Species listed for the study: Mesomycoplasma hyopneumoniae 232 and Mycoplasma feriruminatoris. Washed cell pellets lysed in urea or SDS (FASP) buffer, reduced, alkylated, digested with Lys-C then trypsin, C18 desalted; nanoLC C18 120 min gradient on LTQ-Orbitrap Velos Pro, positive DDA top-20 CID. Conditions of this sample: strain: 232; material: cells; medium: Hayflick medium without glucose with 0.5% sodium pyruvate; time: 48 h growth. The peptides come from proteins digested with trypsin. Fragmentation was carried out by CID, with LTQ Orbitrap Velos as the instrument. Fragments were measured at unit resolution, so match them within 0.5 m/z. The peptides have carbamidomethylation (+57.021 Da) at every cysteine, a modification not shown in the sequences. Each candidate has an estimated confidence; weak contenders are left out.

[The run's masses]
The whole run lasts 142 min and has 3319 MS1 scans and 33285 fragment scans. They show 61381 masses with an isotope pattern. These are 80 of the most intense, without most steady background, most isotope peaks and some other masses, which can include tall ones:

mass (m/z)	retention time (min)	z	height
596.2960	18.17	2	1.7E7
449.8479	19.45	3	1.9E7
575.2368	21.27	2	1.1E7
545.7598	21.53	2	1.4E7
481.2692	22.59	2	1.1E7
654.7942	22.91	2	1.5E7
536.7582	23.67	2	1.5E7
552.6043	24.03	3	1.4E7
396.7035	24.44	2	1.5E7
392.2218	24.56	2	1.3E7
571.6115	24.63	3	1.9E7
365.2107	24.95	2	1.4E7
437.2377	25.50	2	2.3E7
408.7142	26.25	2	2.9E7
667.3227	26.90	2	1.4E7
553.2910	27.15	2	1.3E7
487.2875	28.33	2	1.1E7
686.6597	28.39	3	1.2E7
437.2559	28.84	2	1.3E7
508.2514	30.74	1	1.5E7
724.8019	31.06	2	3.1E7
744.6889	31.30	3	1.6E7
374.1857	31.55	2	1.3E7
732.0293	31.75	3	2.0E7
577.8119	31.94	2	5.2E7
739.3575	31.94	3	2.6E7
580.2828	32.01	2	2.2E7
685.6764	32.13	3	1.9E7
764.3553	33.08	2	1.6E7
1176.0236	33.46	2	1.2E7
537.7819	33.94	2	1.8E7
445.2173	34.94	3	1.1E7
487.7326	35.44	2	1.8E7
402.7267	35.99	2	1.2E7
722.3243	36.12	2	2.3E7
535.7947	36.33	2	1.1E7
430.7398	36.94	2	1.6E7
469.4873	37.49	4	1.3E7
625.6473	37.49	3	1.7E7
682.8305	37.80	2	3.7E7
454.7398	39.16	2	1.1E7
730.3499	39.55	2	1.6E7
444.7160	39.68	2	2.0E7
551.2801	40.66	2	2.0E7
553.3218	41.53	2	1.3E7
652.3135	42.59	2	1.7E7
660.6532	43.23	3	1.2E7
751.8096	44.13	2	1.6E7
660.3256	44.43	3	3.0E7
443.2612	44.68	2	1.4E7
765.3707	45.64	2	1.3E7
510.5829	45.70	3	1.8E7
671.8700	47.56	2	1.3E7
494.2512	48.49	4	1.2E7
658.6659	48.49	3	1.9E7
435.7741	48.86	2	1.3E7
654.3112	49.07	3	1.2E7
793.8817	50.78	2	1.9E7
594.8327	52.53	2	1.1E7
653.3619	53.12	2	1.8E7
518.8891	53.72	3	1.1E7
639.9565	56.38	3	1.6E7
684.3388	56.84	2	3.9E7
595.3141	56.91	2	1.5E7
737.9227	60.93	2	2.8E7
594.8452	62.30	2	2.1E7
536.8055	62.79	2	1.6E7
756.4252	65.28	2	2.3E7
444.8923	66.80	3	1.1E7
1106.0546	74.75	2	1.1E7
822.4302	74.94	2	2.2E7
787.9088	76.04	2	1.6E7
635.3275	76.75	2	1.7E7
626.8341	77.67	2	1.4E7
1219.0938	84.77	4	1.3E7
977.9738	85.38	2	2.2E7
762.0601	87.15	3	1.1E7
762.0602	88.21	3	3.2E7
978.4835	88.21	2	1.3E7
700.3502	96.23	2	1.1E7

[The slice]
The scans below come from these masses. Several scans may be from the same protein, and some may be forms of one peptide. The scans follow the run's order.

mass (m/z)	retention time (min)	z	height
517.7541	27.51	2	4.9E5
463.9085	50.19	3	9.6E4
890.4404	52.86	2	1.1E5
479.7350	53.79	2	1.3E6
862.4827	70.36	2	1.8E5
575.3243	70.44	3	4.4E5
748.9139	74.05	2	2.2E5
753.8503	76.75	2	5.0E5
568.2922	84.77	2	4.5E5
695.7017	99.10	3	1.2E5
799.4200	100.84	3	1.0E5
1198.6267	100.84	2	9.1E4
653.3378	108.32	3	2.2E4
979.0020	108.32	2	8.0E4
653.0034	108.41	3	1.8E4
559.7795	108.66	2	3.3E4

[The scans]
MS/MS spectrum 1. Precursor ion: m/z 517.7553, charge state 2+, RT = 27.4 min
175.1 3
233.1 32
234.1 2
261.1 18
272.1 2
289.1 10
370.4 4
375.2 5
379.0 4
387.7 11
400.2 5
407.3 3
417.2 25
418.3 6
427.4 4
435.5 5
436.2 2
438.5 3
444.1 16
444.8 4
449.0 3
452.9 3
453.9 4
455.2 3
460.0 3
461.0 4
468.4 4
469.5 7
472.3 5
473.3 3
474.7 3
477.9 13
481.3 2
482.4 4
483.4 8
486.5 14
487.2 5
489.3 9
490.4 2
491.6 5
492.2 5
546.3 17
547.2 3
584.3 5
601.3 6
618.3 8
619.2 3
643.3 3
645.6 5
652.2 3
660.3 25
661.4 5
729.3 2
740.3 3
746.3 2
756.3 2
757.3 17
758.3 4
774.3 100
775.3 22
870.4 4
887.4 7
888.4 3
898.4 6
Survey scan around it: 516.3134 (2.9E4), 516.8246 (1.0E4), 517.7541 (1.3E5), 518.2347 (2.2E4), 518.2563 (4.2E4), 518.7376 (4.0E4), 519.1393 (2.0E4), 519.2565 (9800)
Fragment annotation: 175.1: y1 | 289.1: y2 | 417.2: y3 | 546.3: y4 | 660.3: y5 | 774.3: y6 | 387.7: y6++ | 887.4: y7 | 444.1: y7++ | 261.1: b2 | 375.2: b3 | 489.3: b4 | 618.3: b5 | 746.3: b6 | 272.1: y2-NH3 | 400.2: y3-NH3 | 643.3: y5-NH3 | 756.3: y6-H2O | 757.3: y6-NH3 | 870.4: y7-NH3 | 472.3: b4-NH3 | 601.3: b5-NH3 | 729.3: b6-NH3 | 233.1: a2 | 418.3: y3 13C | 490.4: b4 13C | 547.2: y4 13C | 619.2: b5 13C | 661.4: y5 13C | 758.3: y6-NH3 13C | 775.3: y6 13C | 888.4: y7 13C
Likeliest peptide: FLNNEQNR, probability 99%

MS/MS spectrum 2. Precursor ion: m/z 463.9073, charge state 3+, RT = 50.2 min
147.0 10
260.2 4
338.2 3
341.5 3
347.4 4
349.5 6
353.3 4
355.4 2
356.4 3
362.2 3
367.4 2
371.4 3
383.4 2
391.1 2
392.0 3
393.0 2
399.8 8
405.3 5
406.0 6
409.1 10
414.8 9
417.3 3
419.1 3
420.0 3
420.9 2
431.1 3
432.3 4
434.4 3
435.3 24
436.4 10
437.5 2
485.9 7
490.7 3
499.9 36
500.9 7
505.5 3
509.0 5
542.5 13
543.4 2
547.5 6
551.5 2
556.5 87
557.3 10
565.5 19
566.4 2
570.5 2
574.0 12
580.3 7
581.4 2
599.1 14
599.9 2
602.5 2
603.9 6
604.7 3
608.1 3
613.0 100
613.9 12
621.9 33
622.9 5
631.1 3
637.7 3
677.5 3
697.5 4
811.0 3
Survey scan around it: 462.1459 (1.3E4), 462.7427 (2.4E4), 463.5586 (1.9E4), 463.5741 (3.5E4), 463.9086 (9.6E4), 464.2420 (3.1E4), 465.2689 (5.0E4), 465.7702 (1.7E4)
Fragment annotation: no ion series assigned
Likeliest peptide: unassigned

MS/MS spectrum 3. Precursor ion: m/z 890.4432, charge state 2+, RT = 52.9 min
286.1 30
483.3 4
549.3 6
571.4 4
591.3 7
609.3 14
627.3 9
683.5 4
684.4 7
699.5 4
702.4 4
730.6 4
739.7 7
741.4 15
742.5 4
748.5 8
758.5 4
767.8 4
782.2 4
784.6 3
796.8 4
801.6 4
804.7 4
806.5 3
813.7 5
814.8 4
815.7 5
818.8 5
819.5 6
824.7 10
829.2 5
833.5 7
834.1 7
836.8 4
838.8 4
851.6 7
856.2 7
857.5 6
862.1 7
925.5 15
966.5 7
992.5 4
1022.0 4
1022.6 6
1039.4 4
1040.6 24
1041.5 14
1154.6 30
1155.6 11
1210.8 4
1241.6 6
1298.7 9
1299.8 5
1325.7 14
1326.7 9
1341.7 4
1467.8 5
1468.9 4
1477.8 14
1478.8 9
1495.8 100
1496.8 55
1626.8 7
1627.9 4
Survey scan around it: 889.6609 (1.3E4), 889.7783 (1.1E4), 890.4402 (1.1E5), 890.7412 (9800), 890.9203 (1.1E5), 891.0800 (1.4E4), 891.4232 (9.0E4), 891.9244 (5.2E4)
Fragment annotation: no ion series assigned
Likeliest peptide: no reliable match

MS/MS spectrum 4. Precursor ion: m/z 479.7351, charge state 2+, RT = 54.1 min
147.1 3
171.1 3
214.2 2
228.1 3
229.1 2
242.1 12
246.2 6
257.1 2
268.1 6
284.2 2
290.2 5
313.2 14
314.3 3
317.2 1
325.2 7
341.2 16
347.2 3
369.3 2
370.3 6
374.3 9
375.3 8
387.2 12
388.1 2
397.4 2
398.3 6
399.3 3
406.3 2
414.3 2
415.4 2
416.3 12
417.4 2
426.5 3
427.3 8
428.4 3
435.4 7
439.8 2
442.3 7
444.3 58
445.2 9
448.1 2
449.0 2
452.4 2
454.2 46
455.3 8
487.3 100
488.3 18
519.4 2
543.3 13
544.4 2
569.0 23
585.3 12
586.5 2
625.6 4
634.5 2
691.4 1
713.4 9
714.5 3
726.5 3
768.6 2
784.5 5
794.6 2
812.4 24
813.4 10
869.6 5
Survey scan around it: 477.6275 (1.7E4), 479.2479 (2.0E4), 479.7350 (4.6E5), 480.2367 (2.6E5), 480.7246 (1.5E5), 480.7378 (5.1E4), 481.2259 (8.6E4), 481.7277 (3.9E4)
Fragment annotation: no ion series assigned
Likeliest peptide: unidentified

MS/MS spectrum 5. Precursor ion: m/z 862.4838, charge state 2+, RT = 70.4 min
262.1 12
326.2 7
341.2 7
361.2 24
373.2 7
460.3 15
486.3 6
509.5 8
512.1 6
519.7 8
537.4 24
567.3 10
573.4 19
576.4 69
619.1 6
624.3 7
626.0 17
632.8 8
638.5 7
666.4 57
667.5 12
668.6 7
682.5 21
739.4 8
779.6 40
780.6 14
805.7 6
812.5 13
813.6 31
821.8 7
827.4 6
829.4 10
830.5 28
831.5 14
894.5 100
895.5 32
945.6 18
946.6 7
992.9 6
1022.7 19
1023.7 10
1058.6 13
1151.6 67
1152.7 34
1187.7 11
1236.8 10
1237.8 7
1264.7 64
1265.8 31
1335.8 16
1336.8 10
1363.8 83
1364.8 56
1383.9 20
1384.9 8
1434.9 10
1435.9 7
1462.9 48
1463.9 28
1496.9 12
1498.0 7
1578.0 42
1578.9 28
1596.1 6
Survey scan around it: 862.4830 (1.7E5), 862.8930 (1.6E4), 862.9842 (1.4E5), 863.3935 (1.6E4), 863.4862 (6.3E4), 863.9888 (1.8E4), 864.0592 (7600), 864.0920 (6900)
Fragment annotation: 262.1: y2 | 361.2: y3 | 460.3: y4 | 573.4: y5 | 830.5: y7 | 945.6: y8 | 1058.6: y9 | 1187.7: y10 | 1383.9: y12 | 1496.9: y13 | 341.2: b3 | 537.4: b5 | 666.4: b6 | 779.6: b7 | 894.5: b8 | 1022.7: b9 | 512.1: b9++ | 1151.6: b10 | 576.4: b10++ | 1264.7: b11 | 632.8: b11++ | 1363.8: b12 | 682.5: b12++ | 1462.9: b13 | 1578.0: b14 | 812.5: y7-H2O | 509.5: a5 | 638.5: a6 | 1236.8: a11 | 1335.8: a12 | 667.5: b6 13C | 780.6: b7 13C | 831.5: y7 13C | 895.5: b8 13C | 946.6: y8 13C | 1023.7: b9 13C | 1152.7: b10 13C | 1265.8: b11 13C | 1364.8: b12 13C | 1384.9: y12 13C | 1463.9: b13 13C | 1498.0: y13 13C | 1578.9: b14 13C
Likeliest peptide: ARIPVEIDQELVVDK, probability 99%

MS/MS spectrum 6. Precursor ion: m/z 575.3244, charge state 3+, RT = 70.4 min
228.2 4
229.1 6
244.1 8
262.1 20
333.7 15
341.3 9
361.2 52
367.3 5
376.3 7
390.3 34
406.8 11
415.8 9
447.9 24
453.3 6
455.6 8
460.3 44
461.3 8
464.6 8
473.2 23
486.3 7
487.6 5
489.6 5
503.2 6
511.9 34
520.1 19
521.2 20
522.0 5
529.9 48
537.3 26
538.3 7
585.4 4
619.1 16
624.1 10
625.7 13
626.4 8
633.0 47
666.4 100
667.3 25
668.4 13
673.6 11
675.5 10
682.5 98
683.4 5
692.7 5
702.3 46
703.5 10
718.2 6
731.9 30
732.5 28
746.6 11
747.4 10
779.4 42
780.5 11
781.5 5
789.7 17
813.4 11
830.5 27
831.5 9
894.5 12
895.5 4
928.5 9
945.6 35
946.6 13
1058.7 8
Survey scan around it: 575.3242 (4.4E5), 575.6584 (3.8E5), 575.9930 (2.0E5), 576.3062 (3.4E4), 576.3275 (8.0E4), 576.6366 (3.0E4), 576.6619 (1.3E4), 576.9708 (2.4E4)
Same neutral mass as scan 5, at another charge and at about the same time. The peaks in common include that scan's b11++, b12++, y2, y3, y4, y7, y8 and y9.
Fragment annotation: 262.1: y2 | 361.2: y3 | 460.3: y4 | 702.3: y6 | 830.5: y7 | 415.8: y7++ | 945.6: y8 | 473.2: y8++ | 1058.7: y9 | 529.9: y9++ | 228.2: b2 | 341.3: b3 | 537.3: b5 | 666.4: b6 | 333.7: b6++ | 779.4: b7 | 390.3: b7++ | 894.5: b8 | 447.9: b8++ | 511.9: b9++ | 633.0: b11++ | 682.5: b12++ | 731.9: b13++ | 789.7: b14++ | 244.1: y2-H2O | 813.4: y7-NH3 | 406.8: y7-H2O++ | 585.4: y10-H2O++ | 461.3: y4 13C | 538.3: b5 13C | 667.3: b6 13C | 703.5: y6 13C | 780.5: b7 13C | 831.5: y7 13C | 895.5: b8 13C | 946.6: y8 13C
Likeliest peptide: ARIPVEIDQELVVDK, probability 99%

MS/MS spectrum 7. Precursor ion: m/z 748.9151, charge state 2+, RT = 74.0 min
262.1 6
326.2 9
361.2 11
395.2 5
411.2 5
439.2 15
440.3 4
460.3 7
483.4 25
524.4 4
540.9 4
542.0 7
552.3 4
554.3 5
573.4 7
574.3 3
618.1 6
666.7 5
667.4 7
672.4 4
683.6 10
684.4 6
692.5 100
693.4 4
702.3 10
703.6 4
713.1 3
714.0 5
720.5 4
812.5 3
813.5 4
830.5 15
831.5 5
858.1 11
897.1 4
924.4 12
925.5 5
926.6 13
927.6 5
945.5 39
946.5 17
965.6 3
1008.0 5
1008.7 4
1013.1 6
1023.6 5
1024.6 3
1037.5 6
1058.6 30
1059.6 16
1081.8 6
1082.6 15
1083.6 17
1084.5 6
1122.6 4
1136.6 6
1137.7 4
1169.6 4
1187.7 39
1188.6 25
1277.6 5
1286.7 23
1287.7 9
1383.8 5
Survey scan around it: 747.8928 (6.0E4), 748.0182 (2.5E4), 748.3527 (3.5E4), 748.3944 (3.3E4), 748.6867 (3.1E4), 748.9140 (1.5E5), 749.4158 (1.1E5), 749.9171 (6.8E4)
Relative to scan 6, the neutral mass is about 227.14 Da lighter. Recurring here: scan 6's y2, y3, y4, y6, y7, y8 and y9. Moved by the same mass: that scan's b6 to 439.2 (b4 here), b7 to 552.3 (b5 here), b8 to 667.4 (b6 here).
Fragment annotation: 262.1: y2 | 361.2: y3 | 460.3: y4 | 573.4: y5 | 702.3: y6 | 830.5: y7 | 945.5: y8 | 1058.6: y9 | 1187.7: y10 | 1286.7: y11 | 1383.8: y12 | 692.5: y12++ | 439.2: b4 | 552.3: b5 | 667.4: b6 | 924.4: b8 | 1037.5: b9 | 1136.6: b10 | 812.5: y7-H2O | 813.5: y7-NH3 | 1169.6: y10-H2O | 683.6: y12-H2O++ | 524.4: a5 | 440.3: b4 13C | 574.3: y5 13C | 831.5: y7 13C | 925.5: b8 13C | 946.5: y8 13C | 1059.6: y9 13C | 1137.7: b10 13C | 1188.6: y10 13C | 1287.7: y11 13C
Likeliest peptide: IPVEIDQELVVDK, probability 99%

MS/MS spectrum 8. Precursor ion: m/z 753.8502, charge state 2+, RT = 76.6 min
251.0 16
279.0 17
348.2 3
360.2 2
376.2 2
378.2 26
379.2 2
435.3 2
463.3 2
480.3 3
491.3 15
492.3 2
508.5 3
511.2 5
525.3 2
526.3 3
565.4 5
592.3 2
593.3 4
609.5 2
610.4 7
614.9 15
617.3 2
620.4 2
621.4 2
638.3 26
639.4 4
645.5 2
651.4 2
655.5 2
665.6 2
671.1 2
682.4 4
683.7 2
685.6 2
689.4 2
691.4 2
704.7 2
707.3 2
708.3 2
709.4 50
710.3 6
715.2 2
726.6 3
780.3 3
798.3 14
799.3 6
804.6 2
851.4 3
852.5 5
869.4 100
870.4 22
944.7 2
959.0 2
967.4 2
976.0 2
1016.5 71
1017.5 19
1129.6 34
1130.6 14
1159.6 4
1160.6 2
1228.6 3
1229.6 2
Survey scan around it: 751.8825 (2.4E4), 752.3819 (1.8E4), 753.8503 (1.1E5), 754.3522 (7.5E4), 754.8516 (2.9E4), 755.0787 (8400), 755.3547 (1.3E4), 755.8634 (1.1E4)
Fragment annotation: 348.2: y4 | 511.2: y5 | 709.4: y7 | 869.4: y8 | 435.3: y8++ | 1016.5: y9 | 1129.6: y10 | 565.4: y10++ | 614.9: y11++ | 279.0: b2 | 378.2: b3 | 491.3: b4 | 638.3: b5 | 798.3: b6 | 1159.6: b9 | 691.4: y7-H2O | 851.4: y8-H2O | 360.2: b3-H2O | 620.4: b5-H2O | 780.3: b6-H2O | 251.0: a2 | 463.3: a4 | 610.4: a5 | 379.2: b3 13C | 492.3: b4 13C | 639.4: b5 13C | 710.3: y7 13C | 799.3: b6 13C | 870.4: y8 13C | 1017.5: y9 13C | 1130.6: y10 13C | 1160.6: b9 13C
Likeliest peptide: DYVLFCPTYSGGK, probability 99%

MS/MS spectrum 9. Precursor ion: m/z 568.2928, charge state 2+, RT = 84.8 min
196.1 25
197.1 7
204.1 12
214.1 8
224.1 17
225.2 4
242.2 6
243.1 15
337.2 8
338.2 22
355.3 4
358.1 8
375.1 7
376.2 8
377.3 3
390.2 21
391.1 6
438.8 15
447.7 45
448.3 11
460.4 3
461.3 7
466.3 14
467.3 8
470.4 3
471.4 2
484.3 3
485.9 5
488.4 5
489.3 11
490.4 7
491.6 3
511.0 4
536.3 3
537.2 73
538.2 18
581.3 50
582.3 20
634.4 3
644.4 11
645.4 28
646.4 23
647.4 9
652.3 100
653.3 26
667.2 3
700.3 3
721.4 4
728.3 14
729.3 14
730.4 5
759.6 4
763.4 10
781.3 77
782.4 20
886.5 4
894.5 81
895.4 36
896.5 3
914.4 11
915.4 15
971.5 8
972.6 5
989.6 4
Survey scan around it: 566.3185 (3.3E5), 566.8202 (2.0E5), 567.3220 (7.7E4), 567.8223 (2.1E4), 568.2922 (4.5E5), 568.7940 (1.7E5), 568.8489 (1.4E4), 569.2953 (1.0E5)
Fragment annotation: 204.1: y2 | 390.2: y3 | 537.2: y4 | 652.3: y5 | 781.3: y6 | 894.5: y7 | 447.7: y7++ | 242.2: b2 | 355.3: b3 | 484.3: b4 | 438.8: y7-H2O++ | 224.1: b2-H2O | 337.2: b3-H2O | 338.2: b3-NH3 | 466.3: b4-H2O | 581.3: b5-H2O | 728.3: b6-H2O | 729.3: b6-NH3 | 914.4: b7-H2O | 915.4: b7-NH3 | 971.5: b8-H2O | 214.1: a2 | 538.2: y4 13C | 582.3: b5-H2O 13C | 653.3: y5 13C | 730.4: b6-NH3 13C | 782.4: y6 13C | 895.4: y7 13C
Likeliest peptide: QILEDFWGK, probability 99%

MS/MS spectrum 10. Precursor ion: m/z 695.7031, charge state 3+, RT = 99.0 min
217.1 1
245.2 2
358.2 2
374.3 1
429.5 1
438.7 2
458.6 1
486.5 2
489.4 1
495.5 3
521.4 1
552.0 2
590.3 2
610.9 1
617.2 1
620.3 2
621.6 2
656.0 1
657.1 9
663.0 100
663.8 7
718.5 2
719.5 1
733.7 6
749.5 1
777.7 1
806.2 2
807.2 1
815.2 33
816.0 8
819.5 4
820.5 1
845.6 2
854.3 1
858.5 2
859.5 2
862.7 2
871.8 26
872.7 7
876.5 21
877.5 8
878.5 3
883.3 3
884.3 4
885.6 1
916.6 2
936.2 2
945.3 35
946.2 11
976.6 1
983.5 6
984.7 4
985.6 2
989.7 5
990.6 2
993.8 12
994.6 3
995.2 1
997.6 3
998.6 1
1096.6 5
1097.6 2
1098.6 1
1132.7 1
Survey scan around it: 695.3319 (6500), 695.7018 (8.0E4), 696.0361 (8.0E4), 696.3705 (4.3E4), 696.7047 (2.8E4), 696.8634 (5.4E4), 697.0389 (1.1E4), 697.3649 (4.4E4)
Fragment annotation: 718.5: y6 | 819.5: y7 | 876.5: y8 | 438.7: y8++ | 989.7: y9 | 495.5: y9++ | 552.0: y10++ | 733.7: y13++ | 815.2: y14++ | 871.8: y15++ | 945.3: y16++ | 993.8: y17++ | 663.0: y17+++ | 983.5: b8 | 1096.6: b9 | 859.5: y8-NH3 | 936.2: y16-H2O++ | 657.1: y17-H2O+++ or y17-NH3+++ | 719.5: y6 13C | 820.5: y7 13C | 877.5: y8 13C | 990.6: y9 13C | 1097.6: b9 13C
Likeliest peptide: VPFLYSFELLGTNDDVKK, probability 99%

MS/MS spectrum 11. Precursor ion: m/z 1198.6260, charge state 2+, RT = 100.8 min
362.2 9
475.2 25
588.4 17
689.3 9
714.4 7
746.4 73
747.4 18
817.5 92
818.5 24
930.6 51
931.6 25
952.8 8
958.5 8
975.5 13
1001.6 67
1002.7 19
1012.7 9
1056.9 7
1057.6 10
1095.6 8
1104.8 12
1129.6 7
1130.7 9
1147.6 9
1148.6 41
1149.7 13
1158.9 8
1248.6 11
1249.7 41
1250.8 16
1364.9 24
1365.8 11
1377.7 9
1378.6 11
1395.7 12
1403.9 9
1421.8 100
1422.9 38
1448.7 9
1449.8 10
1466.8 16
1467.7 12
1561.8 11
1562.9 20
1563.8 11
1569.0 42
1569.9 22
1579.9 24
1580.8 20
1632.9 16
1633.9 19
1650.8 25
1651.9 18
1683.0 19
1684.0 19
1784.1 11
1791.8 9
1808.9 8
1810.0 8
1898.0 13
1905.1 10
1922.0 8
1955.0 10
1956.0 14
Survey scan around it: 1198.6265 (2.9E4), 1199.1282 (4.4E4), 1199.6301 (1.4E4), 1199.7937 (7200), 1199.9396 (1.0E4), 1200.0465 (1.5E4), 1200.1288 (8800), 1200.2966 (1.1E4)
Fragment annotation: 362.2: y3 | 475.2: y4 | 588.4: y5 | 689.3: y6 | 746.4: y7 | 817.5: y8 | 930.6: y9 | 1001.6: y10 | 1148.6: y11 | 1249.7: y12 | 1364.9: y13 | 1421.8: y14 | 1569.0: y15 | 1683.0: y16 | 1784.1: y17 | 1898.0: y18 | 1955.0: y19 | 1056.9: y21++ | 714.4: b8 | 975.5: b10 | 1147.6: b12 | 1248.6: b13 | 1395.7: b14 | 1466.8: b15 | 1579.9: b16 | 1650.8: b17 | 1808.9: b19 | 1922.0: b20 | 1130.7: y11-H2O | 1403.9: y14-H2O | 1012.7: y20-H2O++ | 958.5: b10-NH3 | 1129.6: b12-H2O | 1377.7: b14-H2O | 1378.6: b14-NH3 | 1448.7: b15-H2O | 1449.8: b15-NH3 | 1561.8: b16-H2O | 1632.9: b17-H2O | 1633.9: b17-NH3 | 1791.8: b19-NH3 | 747.4: y7 13C | 818.5: y8 13C | 931.6: y9 13C | 1002.7: y10 13C | 1149.7: y11 13C | 1250.8: y12 13C | 1365.8: y13 13C | 1422.9: y14 13C | 1467.7: b15 13C | 1569.9: y15 13C | 1580.8: b16 13C | 1651.9: b17 13C | 1684.0: y16 13C | 1810.0: b19 13C | 1956.0: y19 13C
Likeliest peptide: AVIASGNTNFGDTFALAGTIISQK, probability 99%

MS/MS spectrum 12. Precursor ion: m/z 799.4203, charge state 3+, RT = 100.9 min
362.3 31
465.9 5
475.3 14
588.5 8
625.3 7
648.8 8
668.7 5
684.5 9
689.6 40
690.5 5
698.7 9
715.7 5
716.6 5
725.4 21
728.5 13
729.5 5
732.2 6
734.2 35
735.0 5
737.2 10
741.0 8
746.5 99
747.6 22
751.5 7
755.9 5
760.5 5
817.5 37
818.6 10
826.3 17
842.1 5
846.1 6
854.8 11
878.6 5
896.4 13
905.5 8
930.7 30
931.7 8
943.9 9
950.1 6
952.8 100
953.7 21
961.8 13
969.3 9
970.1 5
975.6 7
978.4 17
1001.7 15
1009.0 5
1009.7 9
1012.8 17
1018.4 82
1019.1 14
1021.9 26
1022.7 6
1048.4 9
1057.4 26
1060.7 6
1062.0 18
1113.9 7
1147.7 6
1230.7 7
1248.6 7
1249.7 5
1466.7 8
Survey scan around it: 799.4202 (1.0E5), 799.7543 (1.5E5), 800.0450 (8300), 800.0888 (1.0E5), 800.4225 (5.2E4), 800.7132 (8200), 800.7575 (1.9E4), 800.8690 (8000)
The same neutral mass as scan 11, in a different charge state and at about the same time. Shared peaks include that scan's y4, y5, y6, y7, y8, y9, y10 and y21++.
Fragment annotation: 362.3: y3 | 475.3: y4 | 588.5: y5 | 689.6: y6 | 746.5: y7 | 817.5: y8 | 930.7: y9 | 465.9: y9++ | 1001.7: y10 | 842.1: y16++ | 978.4: y19++ | 1021.9: y20++ | 1057.4: y21++ | 1113.9: y22++ | 975.6: b10 | 1147.7: b12 | 1248.6: b13 | 698.7: b14++ | 1466.7: b15 | 734.2: b15++ | 826.3: b17++ | 854.8: b18++ | 961.8: b20++ | 1018.4: b21++ | 1062.0: b22++ | 728.5: y7-H2O | 969.3: y19-H2O++ | 1012.8: y20-H2O++ | 1230.7: b13-H2O | 952.8: b20-H2O++ | 1009.0: b21-H2O++ | 690.5: y6 13C | 747.6: y7 13C | 818.6: y8 13C | 931.7: y9 13C
Likeliest peptide: AVIASGNTNFGDTFALAGTIISQK, probability 99%

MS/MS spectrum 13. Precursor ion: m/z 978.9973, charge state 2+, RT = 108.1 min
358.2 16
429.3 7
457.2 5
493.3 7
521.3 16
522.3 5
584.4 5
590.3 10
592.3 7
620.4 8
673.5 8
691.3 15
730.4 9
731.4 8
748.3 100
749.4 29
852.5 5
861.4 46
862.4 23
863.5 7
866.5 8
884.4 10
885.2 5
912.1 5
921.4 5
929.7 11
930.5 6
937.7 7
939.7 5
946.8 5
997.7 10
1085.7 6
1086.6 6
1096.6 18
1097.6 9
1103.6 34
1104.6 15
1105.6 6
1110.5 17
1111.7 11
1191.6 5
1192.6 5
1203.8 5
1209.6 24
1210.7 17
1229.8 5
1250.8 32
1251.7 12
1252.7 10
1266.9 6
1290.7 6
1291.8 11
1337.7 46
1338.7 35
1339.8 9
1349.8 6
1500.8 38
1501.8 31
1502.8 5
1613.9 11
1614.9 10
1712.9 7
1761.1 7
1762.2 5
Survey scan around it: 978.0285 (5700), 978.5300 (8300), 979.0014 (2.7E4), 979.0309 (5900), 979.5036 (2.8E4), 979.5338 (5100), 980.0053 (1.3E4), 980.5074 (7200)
Relative to scan 10, this peptide measures about 128.11 Da lighter. Shared peaks include scan 10's b9. Moved by the same mass, divided by the ion's charge: that scan's y6 to 590.3 (y5 here), y7 to 691.3 (y6 here), y8 to 748.3 (y7 here), y9 to 861.4 (y8 here), y17++ to 929.7 (y16++ here).
Fragment annotation: 590.3: y5 | 691.3: y6 | 748.3: y7 | 861.4: y8 | 1103.6: y10 | 1250.8: y11 | 1337.7: y12 | 1500.8: y13 | 1613.9: y14 | 929.7: y16++ | 620.4: b5 | 1096.6: b9 | 1209.6: b10 | 1266.9: b11 | 673.5: y6-H2O | 730.4: y7-H2O | 1085.7: y10-H2O | 1086.6: y10-NH3 | 1191.6: b10-H2O | 1349.8: b12-H2O | 429.3: a4 | 592.3: a5 | 749.4: y7 13C | 862.4: y8 13C | 1097.6: b9 13C | 1104.6: y10 13C | 1192.6: b10-H2O 13C | 1210.7: b10 13C | 1251.7: y11 13C | 1338.7: y12 13C | 1501.8: y13 13C | 1614.9: y14 13C
Likeliest peptide: VPFLYSFELLGTNDDVK, probability 99%

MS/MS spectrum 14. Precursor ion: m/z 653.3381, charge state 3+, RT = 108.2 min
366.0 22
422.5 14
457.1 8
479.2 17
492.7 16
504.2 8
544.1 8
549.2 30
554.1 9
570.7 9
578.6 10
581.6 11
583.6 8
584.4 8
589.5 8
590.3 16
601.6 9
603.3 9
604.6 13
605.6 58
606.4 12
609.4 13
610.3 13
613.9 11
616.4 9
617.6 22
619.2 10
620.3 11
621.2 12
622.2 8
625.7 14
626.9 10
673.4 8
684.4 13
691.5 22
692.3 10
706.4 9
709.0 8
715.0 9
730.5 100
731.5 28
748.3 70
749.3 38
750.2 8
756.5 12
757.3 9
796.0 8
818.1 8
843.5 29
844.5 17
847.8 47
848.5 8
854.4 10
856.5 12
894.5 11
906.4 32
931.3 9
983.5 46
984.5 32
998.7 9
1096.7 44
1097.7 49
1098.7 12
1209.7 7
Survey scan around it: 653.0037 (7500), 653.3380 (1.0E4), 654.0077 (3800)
Fragment annotation: 590.3: y5 | 691.5: y6 | 748.3: y7 | 620.3: b5 | 854.4: b7 | 983.5: b8 | 1096.7: b9 | 549.2: b9++ | 1209.7: b10 | 605.6: b10++ | 684.4: b12++ | 856.5: b15++ | 906.4: b16++ | 847.8: b15-H2O++ | 692.3: y6 13C | 749.3: y7 13C | 984.5: b8 13C
Likeliest peptide: VPFLYSFELLGTNDDVK via the M+1 peak, probability 99%

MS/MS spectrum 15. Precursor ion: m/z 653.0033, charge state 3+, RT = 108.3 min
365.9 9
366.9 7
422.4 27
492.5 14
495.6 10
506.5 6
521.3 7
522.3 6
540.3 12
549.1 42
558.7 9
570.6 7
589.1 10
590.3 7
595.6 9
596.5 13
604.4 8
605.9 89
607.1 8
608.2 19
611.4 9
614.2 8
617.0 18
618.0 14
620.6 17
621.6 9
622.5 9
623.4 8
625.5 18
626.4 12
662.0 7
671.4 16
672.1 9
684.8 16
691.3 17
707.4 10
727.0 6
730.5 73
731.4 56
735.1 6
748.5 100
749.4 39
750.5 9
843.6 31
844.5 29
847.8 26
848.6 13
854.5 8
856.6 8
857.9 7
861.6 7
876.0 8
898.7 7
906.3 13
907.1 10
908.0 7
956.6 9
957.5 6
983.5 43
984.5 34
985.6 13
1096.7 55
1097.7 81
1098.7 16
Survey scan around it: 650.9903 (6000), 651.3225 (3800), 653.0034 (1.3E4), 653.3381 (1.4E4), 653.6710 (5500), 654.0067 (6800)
The same neutral mass as scan 13, at another charge and at about the same time. The peaks in common include that scan's b5, b9, y6, y7 and y8.
Fragment annotation: 691.3: y6 | 748.5: y7 | 861.6: y8 | 620.6: b5 | 707.4: b6 | 854.5: b7 | 983.5: b8 | 492.5: b8++ | 1096.7: b9 | 549.1: b9++ | 684.8: b12++ | 856.6: b15++ | 906.3: b16++ | 596.5: b10-H2O++ | 749.4: y7 13C | 984.5: b8 13C
Likeliest peptide: VPFLYSFELLGTNDDVK, probability 99%

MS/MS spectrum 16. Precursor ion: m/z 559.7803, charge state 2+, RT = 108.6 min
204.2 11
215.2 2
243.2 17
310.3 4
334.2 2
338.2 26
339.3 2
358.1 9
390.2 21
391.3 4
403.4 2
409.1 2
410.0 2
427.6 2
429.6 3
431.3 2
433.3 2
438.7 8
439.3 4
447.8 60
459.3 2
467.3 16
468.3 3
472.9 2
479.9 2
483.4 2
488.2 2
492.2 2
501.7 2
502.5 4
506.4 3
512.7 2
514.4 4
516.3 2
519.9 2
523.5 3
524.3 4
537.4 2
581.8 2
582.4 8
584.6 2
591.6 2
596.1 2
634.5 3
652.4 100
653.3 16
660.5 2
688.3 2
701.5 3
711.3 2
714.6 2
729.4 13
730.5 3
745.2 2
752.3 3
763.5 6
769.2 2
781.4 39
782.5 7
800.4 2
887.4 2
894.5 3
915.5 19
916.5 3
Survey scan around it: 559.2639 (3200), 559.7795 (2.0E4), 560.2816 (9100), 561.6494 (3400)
Against scan 9, the neutral mass is about 17.03 Da lighter. Shared peaks include scan 9's y2, y3, y5, y6, y7 and y7++. Shifted by that mass: scan 9's b3 to 338.2, b4 to 467.3.
Fragment annotation: 204.2: y2 | 390.2: y3 | 652.4: y5 | 781.4: y6 | 894.5: y7 | 447.8: y7++ | 338.2: b3 | 467.3: b4 | 582.4: b5 | 729.4: b6 | 915.5: b7 | 763.5: y6-H2O | 310.3: a3 | 701.5: a6 | 468.3: b4 13C | 653.3: y5 13C | 730.5: b6 13C | 782.5: y6 13C | 916.5: b7 13C
Likeliest peptide: (pyro)-QILEDFWGK, probability 99%

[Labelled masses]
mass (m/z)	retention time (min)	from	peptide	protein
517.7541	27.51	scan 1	FLNNEQNR	nrdI
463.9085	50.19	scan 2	not assigned	-
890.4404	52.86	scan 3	not assigned	-
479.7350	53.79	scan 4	not assigned	-
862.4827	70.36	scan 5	ARIPVEIDQELVVDK	nrdI
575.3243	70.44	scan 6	ARIPVEIDQELVVDK	nrdI
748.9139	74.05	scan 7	IPVEIDQELVVDK	nrdI
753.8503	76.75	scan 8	DYVLFCPTYSGGK	nrdI
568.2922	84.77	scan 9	QILEDFWGK	nrdI
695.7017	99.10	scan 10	VPFLYSFELLGTNDDVKK	nrdI
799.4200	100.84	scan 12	AVIASGNTNFGDTFALAGTIISQK	nrdI
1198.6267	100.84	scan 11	AVIASGNTNFGDTFALAGTIISQK	nrdI
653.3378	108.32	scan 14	VPFLYSFELLGTNDDVK via the M+1 peak	nrdI
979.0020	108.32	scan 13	VPFLYSFELLGTNDDVK	nrdI
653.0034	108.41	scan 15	VPFLYSFELLGTNDDVK	nrdI
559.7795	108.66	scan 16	(pyro)-QILEDFWGK	nrdI

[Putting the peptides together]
- Scans 1, 5, 6, 7, 8, 9, 10, 11, 12, 13, 14, 15 and 16: 8 peptides of Protein NrdI (nrdI, Q601P4, Mesomycoplasma hyopneumoniae). These scans cover residues 50-77, 91-98, 103-126, 129-146 and 149-157 of its 157 residues.